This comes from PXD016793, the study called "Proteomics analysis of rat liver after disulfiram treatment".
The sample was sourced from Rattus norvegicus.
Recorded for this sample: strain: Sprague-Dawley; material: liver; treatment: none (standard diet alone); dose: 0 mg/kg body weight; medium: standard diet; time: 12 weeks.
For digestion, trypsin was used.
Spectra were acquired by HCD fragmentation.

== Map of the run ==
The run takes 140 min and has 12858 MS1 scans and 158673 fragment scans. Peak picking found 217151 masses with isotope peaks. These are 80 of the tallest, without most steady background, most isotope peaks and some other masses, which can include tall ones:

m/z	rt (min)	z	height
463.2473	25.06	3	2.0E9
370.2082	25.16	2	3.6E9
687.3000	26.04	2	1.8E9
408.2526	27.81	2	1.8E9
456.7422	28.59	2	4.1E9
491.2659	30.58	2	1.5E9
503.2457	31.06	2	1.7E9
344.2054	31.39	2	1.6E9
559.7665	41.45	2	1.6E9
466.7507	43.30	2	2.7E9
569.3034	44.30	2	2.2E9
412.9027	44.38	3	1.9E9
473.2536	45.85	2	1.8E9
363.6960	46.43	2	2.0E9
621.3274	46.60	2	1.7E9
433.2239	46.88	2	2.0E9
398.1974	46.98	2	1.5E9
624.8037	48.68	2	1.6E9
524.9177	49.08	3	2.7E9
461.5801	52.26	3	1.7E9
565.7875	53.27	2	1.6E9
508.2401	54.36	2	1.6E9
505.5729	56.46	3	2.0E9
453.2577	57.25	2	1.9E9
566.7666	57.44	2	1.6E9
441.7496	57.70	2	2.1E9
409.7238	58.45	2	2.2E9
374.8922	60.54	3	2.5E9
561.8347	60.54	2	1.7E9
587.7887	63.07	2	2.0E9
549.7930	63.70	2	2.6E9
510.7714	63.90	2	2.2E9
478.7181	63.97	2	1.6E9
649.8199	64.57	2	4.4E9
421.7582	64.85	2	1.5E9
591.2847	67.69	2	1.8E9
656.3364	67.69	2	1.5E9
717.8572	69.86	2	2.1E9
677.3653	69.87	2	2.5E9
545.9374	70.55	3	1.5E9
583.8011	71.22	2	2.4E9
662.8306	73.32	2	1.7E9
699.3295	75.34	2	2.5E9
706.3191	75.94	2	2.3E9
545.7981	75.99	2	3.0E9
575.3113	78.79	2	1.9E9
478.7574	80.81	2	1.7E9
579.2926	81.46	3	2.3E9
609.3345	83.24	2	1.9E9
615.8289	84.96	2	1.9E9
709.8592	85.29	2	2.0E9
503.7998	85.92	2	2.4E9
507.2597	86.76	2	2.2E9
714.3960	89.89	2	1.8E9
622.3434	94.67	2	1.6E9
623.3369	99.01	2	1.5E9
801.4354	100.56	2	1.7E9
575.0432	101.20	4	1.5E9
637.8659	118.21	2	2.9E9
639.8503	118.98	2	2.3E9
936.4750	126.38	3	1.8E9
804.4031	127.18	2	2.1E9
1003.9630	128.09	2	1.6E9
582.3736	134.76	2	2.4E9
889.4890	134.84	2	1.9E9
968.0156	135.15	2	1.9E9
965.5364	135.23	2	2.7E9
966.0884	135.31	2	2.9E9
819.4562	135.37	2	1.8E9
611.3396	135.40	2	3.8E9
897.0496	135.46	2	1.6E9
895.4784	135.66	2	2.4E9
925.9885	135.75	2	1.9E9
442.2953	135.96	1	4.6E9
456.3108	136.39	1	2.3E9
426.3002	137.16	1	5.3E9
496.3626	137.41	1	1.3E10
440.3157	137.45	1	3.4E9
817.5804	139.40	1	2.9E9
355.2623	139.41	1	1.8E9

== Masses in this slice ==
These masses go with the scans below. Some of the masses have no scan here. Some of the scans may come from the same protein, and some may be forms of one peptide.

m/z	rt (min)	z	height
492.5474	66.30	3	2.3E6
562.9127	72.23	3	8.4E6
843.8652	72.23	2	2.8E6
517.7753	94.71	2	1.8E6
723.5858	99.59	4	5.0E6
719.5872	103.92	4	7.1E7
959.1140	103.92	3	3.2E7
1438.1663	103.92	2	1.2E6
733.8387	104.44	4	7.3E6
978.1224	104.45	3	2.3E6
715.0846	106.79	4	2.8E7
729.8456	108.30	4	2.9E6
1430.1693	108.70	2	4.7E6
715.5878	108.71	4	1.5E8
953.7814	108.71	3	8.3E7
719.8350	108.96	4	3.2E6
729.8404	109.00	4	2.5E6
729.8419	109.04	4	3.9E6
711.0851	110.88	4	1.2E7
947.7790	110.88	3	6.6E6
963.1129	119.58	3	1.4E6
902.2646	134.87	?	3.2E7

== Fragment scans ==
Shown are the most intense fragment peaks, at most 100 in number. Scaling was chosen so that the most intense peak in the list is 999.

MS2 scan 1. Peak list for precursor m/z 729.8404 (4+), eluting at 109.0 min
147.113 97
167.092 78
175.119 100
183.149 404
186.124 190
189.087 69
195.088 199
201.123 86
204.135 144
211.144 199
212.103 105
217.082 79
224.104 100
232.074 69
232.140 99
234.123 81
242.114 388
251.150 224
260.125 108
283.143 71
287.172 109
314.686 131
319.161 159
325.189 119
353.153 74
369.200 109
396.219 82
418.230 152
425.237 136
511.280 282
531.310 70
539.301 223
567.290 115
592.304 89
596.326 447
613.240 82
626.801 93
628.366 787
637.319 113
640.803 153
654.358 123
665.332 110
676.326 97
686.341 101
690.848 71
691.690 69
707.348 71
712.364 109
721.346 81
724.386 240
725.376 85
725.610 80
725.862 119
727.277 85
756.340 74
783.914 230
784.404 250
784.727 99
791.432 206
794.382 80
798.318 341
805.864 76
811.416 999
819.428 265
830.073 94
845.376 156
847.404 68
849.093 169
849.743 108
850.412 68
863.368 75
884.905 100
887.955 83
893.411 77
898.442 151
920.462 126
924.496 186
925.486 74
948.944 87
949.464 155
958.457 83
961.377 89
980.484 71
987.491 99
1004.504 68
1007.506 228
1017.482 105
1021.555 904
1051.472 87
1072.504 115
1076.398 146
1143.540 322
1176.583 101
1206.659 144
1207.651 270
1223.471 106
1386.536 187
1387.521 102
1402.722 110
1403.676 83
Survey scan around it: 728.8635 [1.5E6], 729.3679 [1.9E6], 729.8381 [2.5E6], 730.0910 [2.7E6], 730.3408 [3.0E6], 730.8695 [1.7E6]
Labelled peaks: 628.366 y6, 596.326 y11^2, 798.318 b7, 1143.540 y20-H2O^2, 1007.506 y9, 791.432 y7, 186.124 y2-H2O, 1386.536 b11, 319.161 y3, 418.230 y4, 1076.398 b9, 204.135 y2, 425.237 PLVD internal, 314.686 y6^2, 920.462 y8, 325.189 PNL internal, 1402.722 y13, 1223.471 b10, 147.113 y1, 961.377 b8, 727.277 b6, 613.240 b5, 396.219 y7^2, 863.368 b14^2, 353.153 b3, 531.310 y5
Interpretation: GTH[+57.0215]MENAYDFYKPNLASEYPLVDGK (55%) or [+57.0215]-GTHMENAYDFYKPNLASEYPLVDGK (15%)
Protein: Hydroxymethylglutaryl-CoA synthase, mitochondrial (Hmgcs2, P22791), if the peptide is right

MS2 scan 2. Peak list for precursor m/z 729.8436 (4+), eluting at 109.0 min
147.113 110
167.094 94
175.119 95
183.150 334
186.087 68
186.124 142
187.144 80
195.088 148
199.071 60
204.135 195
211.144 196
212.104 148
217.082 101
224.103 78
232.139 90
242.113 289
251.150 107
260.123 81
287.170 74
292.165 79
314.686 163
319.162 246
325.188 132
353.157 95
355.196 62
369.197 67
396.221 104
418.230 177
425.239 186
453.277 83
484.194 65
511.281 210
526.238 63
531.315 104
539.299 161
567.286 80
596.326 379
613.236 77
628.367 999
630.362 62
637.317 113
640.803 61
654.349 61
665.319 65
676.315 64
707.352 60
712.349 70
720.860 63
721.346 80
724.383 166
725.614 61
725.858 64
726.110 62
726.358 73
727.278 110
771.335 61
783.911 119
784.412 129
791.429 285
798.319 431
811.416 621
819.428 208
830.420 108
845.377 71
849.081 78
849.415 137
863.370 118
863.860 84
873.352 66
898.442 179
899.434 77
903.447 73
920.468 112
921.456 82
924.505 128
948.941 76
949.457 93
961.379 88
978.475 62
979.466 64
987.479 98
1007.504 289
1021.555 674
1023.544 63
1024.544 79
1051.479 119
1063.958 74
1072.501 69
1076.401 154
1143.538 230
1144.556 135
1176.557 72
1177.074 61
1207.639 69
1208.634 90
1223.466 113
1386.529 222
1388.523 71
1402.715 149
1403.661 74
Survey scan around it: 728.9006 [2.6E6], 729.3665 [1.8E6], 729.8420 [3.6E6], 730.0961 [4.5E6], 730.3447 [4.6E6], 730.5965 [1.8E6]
Labelled peaks: 628.367 y6, 798.319 b7, 596.326 y11^2, 1007.504 y9, 791.429 y7, 319.162 y3, 1143.538 y20-H2O^2, 1386.529 b11, 204.135 y2, 425.239 PLVD internal, 418.230 y4, 314.686 y6^2, 1076.401 b9, 1402.715 y13, 186.124 y2-H2O, 325.188 PNL internal, 863.370 b14^2, 1223.466 b10, 920.468 y8, 727.278 b6, 147.113 y1, 396.221 y7^2, 531.315 y5, 353.157 b3, 961.379 b8, 613.236 b5, 903.447 y8-NH3, 484.194 b4, 978.475 y17^2
Interpretation: GTH[+57.0215]MENAYDFYKPNLASEYPLVDGK (45%) or [+57.0215]-GTHMENAYDFYKPNLASEYPLVDGK (25%)
Protein: Hydroxymethylglutaryl-CoA synthase, mitochondrial (Hmgcs2, P22791), if the peptide is right

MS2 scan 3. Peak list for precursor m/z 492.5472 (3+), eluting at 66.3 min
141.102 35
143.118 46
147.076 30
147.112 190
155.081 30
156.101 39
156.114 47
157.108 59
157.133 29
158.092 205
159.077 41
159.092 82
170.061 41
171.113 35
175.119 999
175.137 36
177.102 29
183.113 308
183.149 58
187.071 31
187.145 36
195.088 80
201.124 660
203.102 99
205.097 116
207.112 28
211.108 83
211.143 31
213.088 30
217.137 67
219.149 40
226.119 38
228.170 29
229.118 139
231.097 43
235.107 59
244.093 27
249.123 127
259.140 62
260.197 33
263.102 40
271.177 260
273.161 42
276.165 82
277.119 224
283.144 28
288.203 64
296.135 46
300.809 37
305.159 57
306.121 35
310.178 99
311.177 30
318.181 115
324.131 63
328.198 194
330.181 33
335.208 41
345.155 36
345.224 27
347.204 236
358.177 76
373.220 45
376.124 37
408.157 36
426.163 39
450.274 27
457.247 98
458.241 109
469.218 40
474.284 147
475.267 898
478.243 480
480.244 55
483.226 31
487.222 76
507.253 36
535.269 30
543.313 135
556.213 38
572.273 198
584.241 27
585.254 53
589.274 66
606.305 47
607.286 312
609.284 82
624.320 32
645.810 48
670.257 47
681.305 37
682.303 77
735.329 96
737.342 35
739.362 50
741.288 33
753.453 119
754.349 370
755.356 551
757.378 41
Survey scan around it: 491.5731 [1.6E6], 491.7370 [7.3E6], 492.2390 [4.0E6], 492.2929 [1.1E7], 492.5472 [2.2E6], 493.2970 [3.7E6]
Labelled peaks: 572.273 y4, 147.112 y1, 310.178 y2, 457.247 y3, 735.329 y5, 670.257 b6, 296.135 b3, 159.077 b2, 556.213 b5, 741.288 b7, 147.076 y2-NH3^2
Interpretation: GTHMENAYDFYK (90%)
Protein: Hydroxymethylglutaryl-CoA synthase, mitochondrial (Hmgcs2, P22791)

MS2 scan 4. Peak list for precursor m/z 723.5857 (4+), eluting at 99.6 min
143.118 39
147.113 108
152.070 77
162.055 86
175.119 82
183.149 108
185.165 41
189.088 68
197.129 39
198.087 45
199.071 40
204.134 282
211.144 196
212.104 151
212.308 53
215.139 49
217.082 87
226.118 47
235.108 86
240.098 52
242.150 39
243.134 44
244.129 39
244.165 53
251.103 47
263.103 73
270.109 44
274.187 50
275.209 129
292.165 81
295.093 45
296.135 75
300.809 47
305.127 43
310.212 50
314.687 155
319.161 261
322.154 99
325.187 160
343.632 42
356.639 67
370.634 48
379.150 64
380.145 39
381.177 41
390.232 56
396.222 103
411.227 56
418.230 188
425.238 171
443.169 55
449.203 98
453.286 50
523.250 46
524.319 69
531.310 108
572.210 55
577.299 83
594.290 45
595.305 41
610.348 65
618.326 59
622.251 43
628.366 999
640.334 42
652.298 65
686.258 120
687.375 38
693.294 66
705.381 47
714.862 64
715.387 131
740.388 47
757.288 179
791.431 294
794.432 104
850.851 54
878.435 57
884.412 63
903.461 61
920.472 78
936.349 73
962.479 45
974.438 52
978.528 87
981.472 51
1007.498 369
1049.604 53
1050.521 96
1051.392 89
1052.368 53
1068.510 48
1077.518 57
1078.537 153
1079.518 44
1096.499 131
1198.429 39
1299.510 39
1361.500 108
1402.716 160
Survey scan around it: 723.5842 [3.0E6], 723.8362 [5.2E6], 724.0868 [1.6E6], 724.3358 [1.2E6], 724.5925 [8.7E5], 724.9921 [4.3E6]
Labelled peaks: 628.366 y6, 1007.498 y9, 791.431 y7, 204.134 y2, 319.161 y3, 211.144 PL internal, 418.230 y4, 425.238 PLVD internal, 325.187 PNL internal, 1402.716 y13, 314.687 y6^2, 1078.537 y10, 212.104 PN internal, 147.113 y1, 1361.500 b11, 531.310 y5, 183.149 PL-CO internal, 396.222 y7^2, 1051.392 b9, 217.082 SE internal, 235.108 AY internal, 292.165 YK internal, 920.472 y8, 296.135 b3, 263.103 DF internal, 936.349 b8, 189.088 SE-CO internal, 610.348 y6-H2O, 903.461 y8-NH3, 850.851 b14^2, 310.212 PLV internal, 199.071 SE-H2O internal, 380.145 SEY internal, 1198.429 b10
Interpretation: GTHM[+31.9898]ENAYDFYKPNLASEYPLVDGK (85%)
Protein: Hydroxymethylglutaryl-CoA synthase, mitochondrial (Hmgcs2, P22791)

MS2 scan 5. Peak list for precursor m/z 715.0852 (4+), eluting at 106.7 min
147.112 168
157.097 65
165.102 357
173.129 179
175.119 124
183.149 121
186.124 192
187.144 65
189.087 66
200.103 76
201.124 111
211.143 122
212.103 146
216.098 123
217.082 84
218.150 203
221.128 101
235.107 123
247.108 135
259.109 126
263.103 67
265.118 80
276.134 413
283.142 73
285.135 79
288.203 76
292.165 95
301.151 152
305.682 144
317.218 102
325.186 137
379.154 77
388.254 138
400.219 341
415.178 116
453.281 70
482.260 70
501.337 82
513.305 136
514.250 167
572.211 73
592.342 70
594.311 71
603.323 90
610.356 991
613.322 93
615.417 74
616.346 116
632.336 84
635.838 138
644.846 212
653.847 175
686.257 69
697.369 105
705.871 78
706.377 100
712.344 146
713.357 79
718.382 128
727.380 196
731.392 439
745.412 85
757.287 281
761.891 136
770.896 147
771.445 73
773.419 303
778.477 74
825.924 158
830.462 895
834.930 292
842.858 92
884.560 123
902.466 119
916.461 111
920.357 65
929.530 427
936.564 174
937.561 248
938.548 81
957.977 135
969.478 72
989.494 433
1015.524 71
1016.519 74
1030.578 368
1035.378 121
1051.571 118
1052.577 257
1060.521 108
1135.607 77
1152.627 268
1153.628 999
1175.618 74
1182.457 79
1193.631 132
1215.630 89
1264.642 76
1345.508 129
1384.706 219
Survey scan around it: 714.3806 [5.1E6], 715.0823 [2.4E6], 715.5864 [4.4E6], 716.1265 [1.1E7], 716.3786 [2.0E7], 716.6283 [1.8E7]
Labelled peaks: 610.356 y6, 989.494 y9, 400.219 y4, 773.419 y7, 757.287 b7, 1384.706 y13, 186.124 y2-H2O, 147.112 y1, 301.151 y3, 305.682 y6^2, 325.186 PNL internal, 513.305 y5, 1345.508 b11, 1035.378 b9, 902.466 y8, 1060.521 y10, 842.858 b14^2, 1182.457 b10, 379.154 b7^2, 283.142 y3-H2O, 572.211 b5, 969.478 y17^2, 453.281 KPNL internal, 592.342 y6-H2O, 686.257 b6, 920.357 b8
Interpretation: GTHM[+15.9949]ENAYDFYKPNLASEYPLVD[-18.0106]GK (80%)
Protein: Hydroxymethylglutaryl-CoA synthase, mitochondrial (Hmgcs2, P22791), if the peptide is right

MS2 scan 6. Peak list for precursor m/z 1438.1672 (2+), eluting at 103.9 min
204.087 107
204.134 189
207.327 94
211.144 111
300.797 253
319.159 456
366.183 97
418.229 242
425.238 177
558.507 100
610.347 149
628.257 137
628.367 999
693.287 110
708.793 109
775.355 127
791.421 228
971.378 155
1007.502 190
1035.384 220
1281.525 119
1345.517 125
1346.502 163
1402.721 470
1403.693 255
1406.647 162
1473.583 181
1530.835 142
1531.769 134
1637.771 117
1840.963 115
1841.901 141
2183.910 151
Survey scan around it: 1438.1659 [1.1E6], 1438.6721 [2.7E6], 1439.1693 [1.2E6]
Relative to scan 4, the neutral mass is about 15.99 Da lighter. The peaks in common include scan 4's y2, y3, y4, y6, y7, y9 and y13. Moved by the same mass: that scan's b9 to 1035.384, b11 to 1345.517.
Labelled peaks: 628.367 y6, 1402.721 y13, 319.159 y3, 418.229 y4, 791.421 y7, 1035.384 b9, 1007.502 y9, 204.134 y2, 425.238 PLVD internal, 610.347 y6-H2O, 1530.835 y14, 1345.517 b11, 1281.525 b11-CH4SO, 1840.963 y16, 211.144 PL internal
Interpretation: GTHM[+15.9949]ENAYDFYKPNLASEYPLVDGK (90%)
Protein: Hydroxymethylglutaryl-CoA synthase, mitochondrial (Hmgcs2, P22791)

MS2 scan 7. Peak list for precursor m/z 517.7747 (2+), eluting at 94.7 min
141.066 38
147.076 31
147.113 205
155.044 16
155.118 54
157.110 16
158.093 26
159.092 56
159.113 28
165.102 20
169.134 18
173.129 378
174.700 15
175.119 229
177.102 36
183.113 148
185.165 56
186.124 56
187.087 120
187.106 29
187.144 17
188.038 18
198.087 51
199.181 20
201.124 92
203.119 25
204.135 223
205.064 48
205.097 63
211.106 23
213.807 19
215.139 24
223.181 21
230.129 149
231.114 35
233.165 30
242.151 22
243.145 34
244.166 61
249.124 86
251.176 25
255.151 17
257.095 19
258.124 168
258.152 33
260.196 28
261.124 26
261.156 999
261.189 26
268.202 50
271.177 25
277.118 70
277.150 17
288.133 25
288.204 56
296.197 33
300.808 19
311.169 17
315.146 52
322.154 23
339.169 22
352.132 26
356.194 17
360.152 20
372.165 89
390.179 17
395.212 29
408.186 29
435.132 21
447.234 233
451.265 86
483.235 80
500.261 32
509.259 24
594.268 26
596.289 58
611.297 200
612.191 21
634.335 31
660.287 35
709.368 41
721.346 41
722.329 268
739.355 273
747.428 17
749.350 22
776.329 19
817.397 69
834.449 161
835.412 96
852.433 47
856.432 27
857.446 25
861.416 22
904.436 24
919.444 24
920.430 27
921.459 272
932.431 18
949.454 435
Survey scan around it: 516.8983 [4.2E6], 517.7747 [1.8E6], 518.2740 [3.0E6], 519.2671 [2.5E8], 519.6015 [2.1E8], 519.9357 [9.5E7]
Labelled peaks: 739.355 y5, 921.459 y7, 722.329 y5-NH3, 175.119 y1, 611.297 y4, 183.113 b2, 835.412 y6-NH3, 451.265 y3, 288.204 y2, 155.118 a2, 268.202 a3, 852.433 y6, 296.197 b3, 158.093 y1-NH3, 594.268 y4-NH3, 271.177 y2-NH3, 509.259 precursor-NH3^2, 904.436 y7-NH3, 165.102 b2-H2O, 311.169 S[-18.0106]IQ internal, 157.110 y1-H2O
Interpretation: LS[-18.0106]IQC[+57.0215]YLR (90%)
Protein: Hydroxymethylglutaryl-CoA synthase, mitochondrial (Hmgcs2, P22791)

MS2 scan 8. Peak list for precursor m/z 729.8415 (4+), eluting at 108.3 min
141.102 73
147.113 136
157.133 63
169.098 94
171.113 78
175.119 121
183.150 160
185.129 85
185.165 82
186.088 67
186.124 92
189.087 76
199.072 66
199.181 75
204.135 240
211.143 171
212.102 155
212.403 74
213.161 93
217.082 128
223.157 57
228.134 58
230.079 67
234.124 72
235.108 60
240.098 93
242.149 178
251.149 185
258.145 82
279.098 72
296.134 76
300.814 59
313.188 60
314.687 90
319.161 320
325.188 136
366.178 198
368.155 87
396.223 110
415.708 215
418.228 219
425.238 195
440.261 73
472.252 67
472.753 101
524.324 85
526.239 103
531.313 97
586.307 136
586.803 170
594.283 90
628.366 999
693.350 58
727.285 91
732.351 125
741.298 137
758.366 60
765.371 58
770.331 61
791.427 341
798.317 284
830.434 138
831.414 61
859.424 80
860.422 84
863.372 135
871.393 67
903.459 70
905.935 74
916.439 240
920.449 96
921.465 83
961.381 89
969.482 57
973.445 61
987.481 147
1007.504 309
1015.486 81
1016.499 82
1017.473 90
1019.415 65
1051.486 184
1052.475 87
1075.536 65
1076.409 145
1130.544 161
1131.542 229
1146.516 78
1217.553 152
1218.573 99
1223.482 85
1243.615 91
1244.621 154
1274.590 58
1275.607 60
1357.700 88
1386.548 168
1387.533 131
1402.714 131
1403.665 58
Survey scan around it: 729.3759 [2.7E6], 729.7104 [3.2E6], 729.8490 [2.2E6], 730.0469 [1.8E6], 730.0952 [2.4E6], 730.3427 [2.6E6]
Labelled peaks: 628.366 y6, 791.427 y7, 319.161 y3, 1007.504 y9, 798.317 b7, 204.135 y2, 418.228 y4, 425.238 PLVD internal, 1386.548 b11, 1076.409 b9, 147.113 y1, 325.188 PNL internal, 863.372 b14^2, 1402.714 y13, 396.223 y7^2, 531.313 y5, 186.124 y2-H2O, 727.285 b6, 314.687 y6^2, 961.381 b8, 1223.482 b10, 903.459 y8-NH3, 693.350 y13-NH3^2, 969.482 y17-H2O^2
Interpretation: GTH[+57.0215]MENAYDFYKPNLASEYPLVDGK (30%) or GTHME[+57.0215]NAYDFYKPNLASEYPLVDGK (20%) or [+57.0215]-GTHMENAYDFYKPNLASEYPLVDGK (15%) or GTHM[+57.0215]ENAYDFYKPNLASEYPLVDGK (5%)
Protein: Hydroxymethylglutaryl-CoA synthase, mitochondrial (Hmgcs2, P22791), if the peptide is right

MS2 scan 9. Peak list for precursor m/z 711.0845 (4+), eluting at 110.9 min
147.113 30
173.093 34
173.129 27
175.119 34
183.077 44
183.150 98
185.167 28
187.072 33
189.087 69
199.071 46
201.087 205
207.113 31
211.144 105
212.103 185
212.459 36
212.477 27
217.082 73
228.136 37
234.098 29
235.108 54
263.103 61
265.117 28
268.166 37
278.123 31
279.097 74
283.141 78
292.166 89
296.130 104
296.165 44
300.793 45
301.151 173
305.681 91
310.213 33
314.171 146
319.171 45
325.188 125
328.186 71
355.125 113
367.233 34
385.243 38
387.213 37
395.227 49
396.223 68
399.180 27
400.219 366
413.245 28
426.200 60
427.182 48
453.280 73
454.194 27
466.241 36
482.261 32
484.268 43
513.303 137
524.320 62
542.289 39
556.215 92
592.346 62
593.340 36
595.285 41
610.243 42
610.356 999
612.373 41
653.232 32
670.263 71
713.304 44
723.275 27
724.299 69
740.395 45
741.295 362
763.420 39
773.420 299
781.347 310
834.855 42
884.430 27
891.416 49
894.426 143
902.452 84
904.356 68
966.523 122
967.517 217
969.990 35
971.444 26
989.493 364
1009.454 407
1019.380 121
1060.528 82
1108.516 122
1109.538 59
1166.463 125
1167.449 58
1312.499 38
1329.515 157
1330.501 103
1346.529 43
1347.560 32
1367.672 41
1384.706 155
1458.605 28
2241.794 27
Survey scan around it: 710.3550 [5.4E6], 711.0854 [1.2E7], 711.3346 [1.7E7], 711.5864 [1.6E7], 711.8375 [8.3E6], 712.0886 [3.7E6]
Against scan 3, this peptide measures about 1365.69 Da heavier. Shared peaks include that scan's b3, b5, b6, b7 and y1.
Labelled peaks: 610.356 y6, 400.219 y4, 989.493 y9, 741.295 b7, 773.420 y7, 212.103 PN internal, 301.151 y3, 1329.515 b11, 1384.706 y13, 513.303 y5, 325.188 PNL internal, 1166.463 b10, 1019.380 b9, 211.144 PL internal, 296.130 b3, 183.150 PL-CO internal, 556.215 b5, 305.681 y6^2, 292.166 YK internal, 902.452 y8, 1060.528 y10, 283.141 y3-H2O, 279.097 YD internal, 217.082 SE internal, 453.280 KPNL internal, 670.263 b6, 189.087 SE-CO internal, 396.223 PNLA internal, 904.356 b8, 592.346 y6-H2O, 263.103 DF internal, 235.108 AY internal, 891.416 b15^2, 427.182 b4, 199.071 SE-H2O internal, 713.304 a7, 834.855 b14^2, 1367.672 y13-NH3, 1312.499 b11-NH3, 387.213 y7^2, 228.136 NL internal, 593.340 y6-NH3, 310.213 PLV internal, 653.232 b6-NH3, 278.123 b3-H2O, 207.113 AY-CO internal, 147.113 y1, 399.180 a4, 723.275 b7-H2O
Interpretation: GTHMENAYDFYKPNLASEYPLVD[-18.0106]GK (90%)
Protein: Hydroxymethylglutaryl-CoA synthase, mitochondrial (Hmgcs2, P22791)

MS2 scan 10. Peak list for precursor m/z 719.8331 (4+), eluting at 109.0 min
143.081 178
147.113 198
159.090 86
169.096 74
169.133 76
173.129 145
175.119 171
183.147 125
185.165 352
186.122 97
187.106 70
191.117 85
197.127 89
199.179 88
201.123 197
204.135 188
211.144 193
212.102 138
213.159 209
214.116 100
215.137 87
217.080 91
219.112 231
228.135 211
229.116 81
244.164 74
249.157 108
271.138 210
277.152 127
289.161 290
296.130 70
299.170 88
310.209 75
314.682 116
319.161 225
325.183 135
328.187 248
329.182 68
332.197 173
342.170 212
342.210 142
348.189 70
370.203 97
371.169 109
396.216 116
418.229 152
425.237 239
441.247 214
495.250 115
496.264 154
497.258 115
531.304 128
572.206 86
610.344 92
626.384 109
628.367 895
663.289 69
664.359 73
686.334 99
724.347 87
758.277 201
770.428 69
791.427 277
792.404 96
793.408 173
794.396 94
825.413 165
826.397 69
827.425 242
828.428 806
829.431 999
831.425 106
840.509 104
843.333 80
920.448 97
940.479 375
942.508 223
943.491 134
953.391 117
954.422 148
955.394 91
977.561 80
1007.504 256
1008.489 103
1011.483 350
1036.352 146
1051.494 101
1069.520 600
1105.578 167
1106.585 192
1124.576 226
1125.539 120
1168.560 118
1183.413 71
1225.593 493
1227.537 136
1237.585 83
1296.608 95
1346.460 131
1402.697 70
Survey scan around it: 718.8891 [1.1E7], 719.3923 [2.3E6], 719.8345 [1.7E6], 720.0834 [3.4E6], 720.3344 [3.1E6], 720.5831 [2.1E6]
Against scan 6, this peptide measures about 0.98 Da heavier. Shared peaks include that scan's y2, y3, y4, y6, y7, y9 and y13. Moved by the same mass: scan 6's b9 to 1036.352.
Labelled peaks: 628.367 y6, 791.427 y7, 1007.504 y9, 328.187 LVD internal, 425.237 PLVD internal, 319.161 y3, 758.277 b7, 147.113 y1, 204.135 y2, 418.229 y4, 1036.352 b9, 325.183 PNL internal, 531.304 y5, 396.216 y7^2, 314.682 y6^2, 495.250 y9-H2O^2, 1051.494 y18-NH3^2, 186.122 y2-H2O, 610.344 y6-H2O, 299.170 NLA internal, 572.206 b5, 843.333 b14^2, 310.209 PLV internal, 1183.413 b10, 1402.697 y13, 296.130 b3, 187.106 y2-NH3
Interpretation: GTHM[+15.9949]EN[+0.9840]AYDFYKPNLASEYPLVDGK (95%)
Protein: Hydroxymethylglutaryl-CoA synthase, mitochondrial (Hmgcs2, P22791)

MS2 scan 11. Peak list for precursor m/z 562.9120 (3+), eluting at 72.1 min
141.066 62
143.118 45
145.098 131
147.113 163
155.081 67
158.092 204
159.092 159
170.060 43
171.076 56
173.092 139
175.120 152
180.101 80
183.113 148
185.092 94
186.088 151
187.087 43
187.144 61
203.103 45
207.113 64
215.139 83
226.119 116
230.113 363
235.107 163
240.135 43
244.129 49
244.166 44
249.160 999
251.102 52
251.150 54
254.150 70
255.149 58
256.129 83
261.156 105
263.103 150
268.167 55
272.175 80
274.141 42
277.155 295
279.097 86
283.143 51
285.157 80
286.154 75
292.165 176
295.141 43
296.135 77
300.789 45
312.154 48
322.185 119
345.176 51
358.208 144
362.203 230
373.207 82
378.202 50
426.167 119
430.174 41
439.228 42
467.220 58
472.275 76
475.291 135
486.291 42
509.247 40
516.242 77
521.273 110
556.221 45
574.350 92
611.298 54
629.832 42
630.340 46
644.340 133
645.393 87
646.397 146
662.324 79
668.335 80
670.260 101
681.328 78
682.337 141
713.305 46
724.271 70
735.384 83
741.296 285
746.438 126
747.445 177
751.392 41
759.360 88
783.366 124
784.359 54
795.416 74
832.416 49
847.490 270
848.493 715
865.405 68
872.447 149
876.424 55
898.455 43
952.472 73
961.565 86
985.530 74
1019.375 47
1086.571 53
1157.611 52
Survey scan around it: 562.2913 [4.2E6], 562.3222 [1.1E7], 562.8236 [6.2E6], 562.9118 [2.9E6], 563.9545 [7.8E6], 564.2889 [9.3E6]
Relative to scan 3, this peptide measures about 211.09 Da heavier. The peaks in common include that scan's b3, b5, b6 and b7. Moved by the same mass: that scan's y1 to 358.208 (y3 here), y2 to 521.273 (y4 here), y3 to 668.335 (y5 here), y4 to 783.366 (y6 here).
Labelled peaks: 230.113 y2, 741.296 b7, 358.208 y3, 783.366 y6, 521.273 y4, 670.260 b6, 668.335 y5, 296.135 b3, 724.271 b7-NH3, 141.066 b2-H2O, 713.305 a7, 556.221 b5
Interpretation: GTHMENAYDFYKPN (90%)
Protein: Hydroxymethylglutaryl-CoA synthase, mitochondrial (Hmgcs2, P22791)

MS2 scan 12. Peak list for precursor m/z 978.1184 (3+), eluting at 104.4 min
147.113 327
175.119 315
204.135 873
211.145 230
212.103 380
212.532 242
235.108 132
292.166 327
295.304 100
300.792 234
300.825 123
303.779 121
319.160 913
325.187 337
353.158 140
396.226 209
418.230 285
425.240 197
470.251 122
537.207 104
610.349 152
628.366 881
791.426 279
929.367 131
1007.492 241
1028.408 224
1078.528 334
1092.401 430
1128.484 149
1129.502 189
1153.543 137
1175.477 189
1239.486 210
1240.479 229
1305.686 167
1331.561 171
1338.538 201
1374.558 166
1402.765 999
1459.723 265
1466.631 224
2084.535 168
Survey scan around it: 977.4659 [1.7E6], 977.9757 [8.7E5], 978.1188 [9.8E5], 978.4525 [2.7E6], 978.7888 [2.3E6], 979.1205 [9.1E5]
Against scan 6, this peptide measures about 57.01 Da heavier. Recurring here: that scan's y2, y3, y4, y6, y7 and y9. Shifted by that mass: that scan's b9 to 1092.401.
Labelled peaks: 319.160 y3, 628.366 y6, 204.135 y2, 1092.401 b9, 212.103 PN internal, 325.187 PNL internal, 1078.528 y10, 147.113 y1, 292.166 YK internal, 418.230 y4, 791.426 y7, 1007.492 y9, 211.145 PL internal, 1240.479 b10 iso1, 1028.408 b9-CH4SO, 1466.631 b12-CH4SO, 1239.486 b10, 396.226 y7^2, 1338.538 b11-CH4SO, 425.240 PLVD internal, 1175.477 b10-CH4SO, 1305.686 y12, 610.349 y6-H2O, 353.158 b3, 235.108 AY internal
Interpretation: GTH[+57.0215]M[+15.9949]ENAYDFYKPNLASEYPLVDGK (55%) or [+57.0215]-GTHM[+15.9949]ENAYDFYKPNLASEYPLVDGK (15%)
Protein: Hydroxymethylglutaryl-CoA synthase, mitochondrial (Hmgcs2, P22791), if the peptide is right

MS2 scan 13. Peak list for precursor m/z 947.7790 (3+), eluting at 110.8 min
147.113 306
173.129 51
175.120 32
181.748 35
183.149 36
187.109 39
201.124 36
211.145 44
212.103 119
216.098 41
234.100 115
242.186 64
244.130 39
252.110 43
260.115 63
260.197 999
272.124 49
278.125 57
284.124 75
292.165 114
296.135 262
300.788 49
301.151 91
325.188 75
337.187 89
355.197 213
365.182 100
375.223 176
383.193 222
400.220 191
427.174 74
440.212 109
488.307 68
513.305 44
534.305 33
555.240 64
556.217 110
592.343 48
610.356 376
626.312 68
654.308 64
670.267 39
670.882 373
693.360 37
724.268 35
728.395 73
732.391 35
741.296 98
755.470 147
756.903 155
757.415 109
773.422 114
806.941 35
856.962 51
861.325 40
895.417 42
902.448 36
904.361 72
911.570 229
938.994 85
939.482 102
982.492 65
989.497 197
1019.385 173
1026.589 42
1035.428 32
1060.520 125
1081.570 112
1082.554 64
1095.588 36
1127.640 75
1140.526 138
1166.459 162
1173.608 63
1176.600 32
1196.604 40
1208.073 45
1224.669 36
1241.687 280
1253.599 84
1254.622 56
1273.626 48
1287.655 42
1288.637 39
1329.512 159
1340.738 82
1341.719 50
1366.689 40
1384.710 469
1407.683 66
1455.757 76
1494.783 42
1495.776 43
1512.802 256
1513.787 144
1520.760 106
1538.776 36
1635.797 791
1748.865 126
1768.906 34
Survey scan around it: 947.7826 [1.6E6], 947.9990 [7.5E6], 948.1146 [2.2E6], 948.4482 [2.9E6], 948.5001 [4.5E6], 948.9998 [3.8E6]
The same neutral mass as scan 9, at another charge and at about the same time. The peaks in common include scan 9's y4, y5, y6, y7, y8, y9, y10 and y13.
Labelled peaks: 1384.710 y13, 610.356 y6, 147.113 y1, 296.135 b3, 1512.802 y14, 383.193 y4-NH3, 989.497 y9, 400.220 y4, 1019.385 b9, 1166.459 b10, 1329.512 b11, 756.903 y14^2, 1060.520 y10, 773.422 y7, 556.217 b5, 741.296 b7, 301.151 y3, 284.124 y3-NH3, 325.188 PNL internal, 427.174 b4, 904.361 b8, 1173.608 y11, 278.125 b3-H2O, 592.343 y6-H2O, 1208.073 y21^2, 513.305 y5, 1495.776 y14-NH3, 1494.783 y14-H2O, 1287.655 y12, 1366.689 y13-H2O, 670.267 b6, 187.109 y2-NH3, 902.448 y8, 724.268 b7-NH3
Interpretation: GTHMENAYDFYKPNLASEYPLVD[-18.0106]GK (90%)
Protein: Hydroxymethylglutaryl-CoA synthase, mitochondrial (Hmgcs2, P22791)

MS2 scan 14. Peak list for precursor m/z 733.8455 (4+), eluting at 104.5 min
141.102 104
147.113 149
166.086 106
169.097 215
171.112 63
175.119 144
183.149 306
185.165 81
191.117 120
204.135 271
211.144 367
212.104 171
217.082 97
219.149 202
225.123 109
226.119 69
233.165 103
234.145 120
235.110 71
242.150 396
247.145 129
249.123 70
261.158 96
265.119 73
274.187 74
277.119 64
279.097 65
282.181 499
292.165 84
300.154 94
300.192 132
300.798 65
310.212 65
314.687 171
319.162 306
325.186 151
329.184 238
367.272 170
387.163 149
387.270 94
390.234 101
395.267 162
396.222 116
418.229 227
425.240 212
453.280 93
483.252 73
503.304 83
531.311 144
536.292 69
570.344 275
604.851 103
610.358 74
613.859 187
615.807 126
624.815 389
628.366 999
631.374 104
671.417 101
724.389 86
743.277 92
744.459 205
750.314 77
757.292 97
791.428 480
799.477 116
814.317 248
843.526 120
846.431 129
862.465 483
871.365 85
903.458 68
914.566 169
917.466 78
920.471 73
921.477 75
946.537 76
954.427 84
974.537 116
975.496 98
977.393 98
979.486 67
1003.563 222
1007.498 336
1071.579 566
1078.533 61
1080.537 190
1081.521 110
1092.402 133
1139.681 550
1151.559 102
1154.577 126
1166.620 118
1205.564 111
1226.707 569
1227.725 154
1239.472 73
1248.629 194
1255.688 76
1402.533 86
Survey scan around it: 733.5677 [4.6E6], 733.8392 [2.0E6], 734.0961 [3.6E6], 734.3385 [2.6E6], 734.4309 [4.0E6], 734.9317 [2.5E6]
Compared with scan 6, this peptide measures about 57.03 Da heavier. Recurring here: that scan's y2, y3, y4, y6, y7 and y9. Moved by the same mass: scan 6's b9 to 1092.402, b11 to 1402.533.
Labelled peaks: 628.366 y6, 791.428 y7, 1007.498 y9, 319.162 y3, 204.135 y2, 814.317 b7, 418.229 y4, 425.240 PLVD internal, 314.687 y6^2, 325.186 PNL internal, 147.113 y1, 531.311 y5, 1092.402 b9, 396.222 y7^2, 453.280 KPNL internal, 743.277 b6, 1402.533 b11, 871.365 b14^2, 954.427 b16-H2O^2, 750.314 b7-CH4SO, 921.477 y8 iso1, 610.358 y6-H2O, 920.471 y8, 483.252 PNLAS internal, 1239.472 b10, 310.212 PLV internal, 1078.533 y10
Interpretation: GTH[+57.0215]M[+15.9949]ENAYDFYKPNLASEYPLVDGK (55%) or [+57.0215]-GTHM[+15.9949]ENAYDFYKPNLASEYPLVDGK (10%)
Protein: Hydroxymethylglutaryl-CoA synthase, mitochondrial (Hmgcs2, P22791), if the peptide is right

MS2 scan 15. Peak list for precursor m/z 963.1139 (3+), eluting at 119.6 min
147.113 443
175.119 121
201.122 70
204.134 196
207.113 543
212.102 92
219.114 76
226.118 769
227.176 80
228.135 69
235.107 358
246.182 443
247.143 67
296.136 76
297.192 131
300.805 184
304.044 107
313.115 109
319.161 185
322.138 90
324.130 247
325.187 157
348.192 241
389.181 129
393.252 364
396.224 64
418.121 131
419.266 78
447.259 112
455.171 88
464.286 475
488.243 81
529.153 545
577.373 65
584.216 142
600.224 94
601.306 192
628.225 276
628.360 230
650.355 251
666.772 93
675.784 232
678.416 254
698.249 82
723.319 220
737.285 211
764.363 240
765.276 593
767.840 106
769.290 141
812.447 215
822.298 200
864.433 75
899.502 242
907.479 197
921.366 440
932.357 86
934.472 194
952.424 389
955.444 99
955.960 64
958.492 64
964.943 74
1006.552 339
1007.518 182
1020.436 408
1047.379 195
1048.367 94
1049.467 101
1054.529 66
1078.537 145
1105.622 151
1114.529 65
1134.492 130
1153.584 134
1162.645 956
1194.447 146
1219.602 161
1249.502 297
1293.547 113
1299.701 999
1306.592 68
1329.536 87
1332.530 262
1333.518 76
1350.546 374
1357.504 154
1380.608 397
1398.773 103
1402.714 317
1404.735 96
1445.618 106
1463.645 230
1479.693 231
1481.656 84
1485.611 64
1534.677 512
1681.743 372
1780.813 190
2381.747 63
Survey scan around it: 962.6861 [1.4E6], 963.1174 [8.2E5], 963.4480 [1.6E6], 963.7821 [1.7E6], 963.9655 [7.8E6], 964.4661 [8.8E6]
Relative to scan 4, this peptide measures about 3.99 Da lighter. The peaks in common include scan 4's y1, y2, y3, y6, y7^2, y9, y10 and y13. Shifted by that mass: scan 4's b8 to 932.357, b9 to 1047.379, b10 to 1194.447, b11 to 1357.504.
Labelled peaks: 147.113 y1, 1402.714 y13, 324.130 b3, 628.360 y6, 204.134 y2, 1047.379 b9, 319.161 y3, 1007.518 y9, 1357.504 b11, 1194.447 b10, 1078.537 y10, 584.216 b5, 769.290 b7, 455.171 b4, 932.357 b8, 698.249 b6, 296.136 a3, 1485.611 b12, 396.224 y7^2
Interpretation: GT[+27.9949]HMENAYDFYKPNLASEYPLVDGK (50%) or [+27.9949]-GTHMENAYDFYKPNLASEYPLVDGK (30%)
Protein: Hydroxymethylglutaryl-CoA synthase, mitochondrial (Hmgcs2, P22791), if the peptide is right

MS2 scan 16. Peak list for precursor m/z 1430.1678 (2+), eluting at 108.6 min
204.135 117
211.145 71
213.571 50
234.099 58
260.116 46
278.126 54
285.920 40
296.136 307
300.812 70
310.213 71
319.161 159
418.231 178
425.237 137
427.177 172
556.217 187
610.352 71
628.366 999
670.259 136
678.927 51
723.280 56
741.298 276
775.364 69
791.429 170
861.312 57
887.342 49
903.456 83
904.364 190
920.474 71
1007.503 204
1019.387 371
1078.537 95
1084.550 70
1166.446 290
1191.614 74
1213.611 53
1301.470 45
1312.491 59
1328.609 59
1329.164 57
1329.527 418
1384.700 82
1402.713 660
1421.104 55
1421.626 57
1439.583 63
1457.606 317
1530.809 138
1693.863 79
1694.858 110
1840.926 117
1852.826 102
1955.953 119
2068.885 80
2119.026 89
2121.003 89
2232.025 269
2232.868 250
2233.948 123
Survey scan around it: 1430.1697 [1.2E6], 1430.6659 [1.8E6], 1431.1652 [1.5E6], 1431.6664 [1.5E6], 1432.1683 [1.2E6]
Against scan 6, this peptide measures about 16.00 Da lighter. Recurring here: that scan's y3, y4, y6, y7, y9, y13, y14 and y16. Shifted by that mass: scan 6's b9 to 1019.387, b11 to 1329.527.
Labelled peaks: 628.366 y6, 1402.713 y13, 1329.527 b11, 1019.387 b9, 1457.606 b12, 296.136 b3, 1166.446 b10, 741.298 b7, 1007.503 y9, 904.364 b8, 556.217 b5, 418.231 y4, 427.177 b4, 791.429 y7, 319.161 y3, 1530.809 y14, 425.237 PLVD internal, 670.259 b6, 1955.953 y17, 204.135 y2, 1840.926 y16, 1694.858 y15 iso1, 1852.826 b16, 1078.537 y10, 2119.026 y18, 903.456 y8-NH3, 1384.700 y13-H2O, 2068.885 b18, 1693.863 y15, 1191.614 y11, 920.474 y8, 211.145 PL internal, 310.213 PLV internal, 610.352 y6-H2O, 1439.583 b12-H2O, 1312.491 b11-NH3, 1328.609 b23^2, 723.280 b7-H2O, 278.126 b3-H2O, 887.342 b8-NH3
Interpretation: GTHMENAYDFYKPNLASEYPLVDGK (99%)
Protein: Hydroxymethylglutaryl-CoA synthase, mitochondrial (Hmgcs2, P22791)

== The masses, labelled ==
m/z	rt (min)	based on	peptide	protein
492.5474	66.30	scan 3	GTHMENAYDFYK	Hmgcs2
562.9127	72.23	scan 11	GTHMENAYDFYKPN	Hmgcs2
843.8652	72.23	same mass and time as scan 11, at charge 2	GTHMENAYDFYKPN	Hmgcs2
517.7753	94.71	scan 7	LS[-18.0106]IQC[+57.0215]YLR	Hmgcs2
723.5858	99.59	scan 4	GTHM[+31.9898]ENAYDFYKPNLASEYPLVDGK	Hmgcs2
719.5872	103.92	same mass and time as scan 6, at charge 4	GTHM[+15.9949]ENAYDFYKPNLASEYPLVDGK	Hmgcs2
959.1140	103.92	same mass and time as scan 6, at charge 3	GTHM[+15.9949]ENAYDFYKPNLASEYPLVDGK	Hmgcs2
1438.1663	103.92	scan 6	GTHM[+15.9949]ENAYDFYKPNLASEYPLVDGK	Hmgcs2
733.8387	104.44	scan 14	GTH[+57.0215]M[+15.9949]ENAYDFYKPNLASEYPLVDGK (uncertain)	Hmgcs2, if the peptide is right
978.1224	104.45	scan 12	GTH[+57.0215]M[+15.9949]ENAYDFYKPNLASEYPLVDGK (uncertain)	Hmgcs2, if the peptide is right
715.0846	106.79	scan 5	GTHM[+15.9949]ENAYDFYKPNLASEYPLVD[-18.0106]GK (uncertain)	Hmgcs2, if the peptide is right
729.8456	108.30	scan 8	GTH[+57.0215]MENAYDFYKPNLASEYPLVDGK (only a guess)	Hmgcs2, if the peptide is right
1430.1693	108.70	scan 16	GTHMENAYDFYKPNLASEYPLVDGK	Hmgcs2
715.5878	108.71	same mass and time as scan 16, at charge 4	GTHMENAYDFYKPNLASEYPLVDGK	Hmgcs2
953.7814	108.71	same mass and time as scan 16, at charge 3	GTHMENAYDFYKPNLASEYPLVDGK	Hmgcs2
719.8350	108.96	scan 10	GTHM[+15.9949]EN[+0.9840]AYDFYKPNLASEYPLVDGK	Hmgcs2
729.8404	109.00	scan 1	GTH[+57.0215]MENAYDFYKPNLASEYPLVDGK (uncertain)	Hmgcs2, if the peptide is right
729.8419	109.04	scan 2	GTH[+57.0215]MENAYDFYKPNLASEYPLVDGK (only a guess)	Hmgcs2, if the peptide is right
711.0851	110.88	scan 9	GTHMENAYDFYKPNLASEYPLVD[-18.0106]GK	Hmgcs2
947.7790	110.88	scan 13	GTHMENAYDFYKPNLASEYPLVD[-18.0106]GK	Hmgcs2
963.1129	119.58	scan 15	GT[+27.9949]HMENAYDFYKPNLASEYPLVDGK (uncertain)	Hmgcs2, if the peptide is right
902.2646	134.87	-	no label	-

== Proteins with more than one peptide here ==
- Scans 3, 4, 6, 7, 9, 10, 11, 13 and 16: 4 peptides of Hydroxymethylglutaryl-CoA synthase, mitochondrial (Hmgcs2, P22791). These scans cover residues 232-264 of its 508 residues. Scans 1, 2, 5, 8, 12, 14 and 15 may belong here too.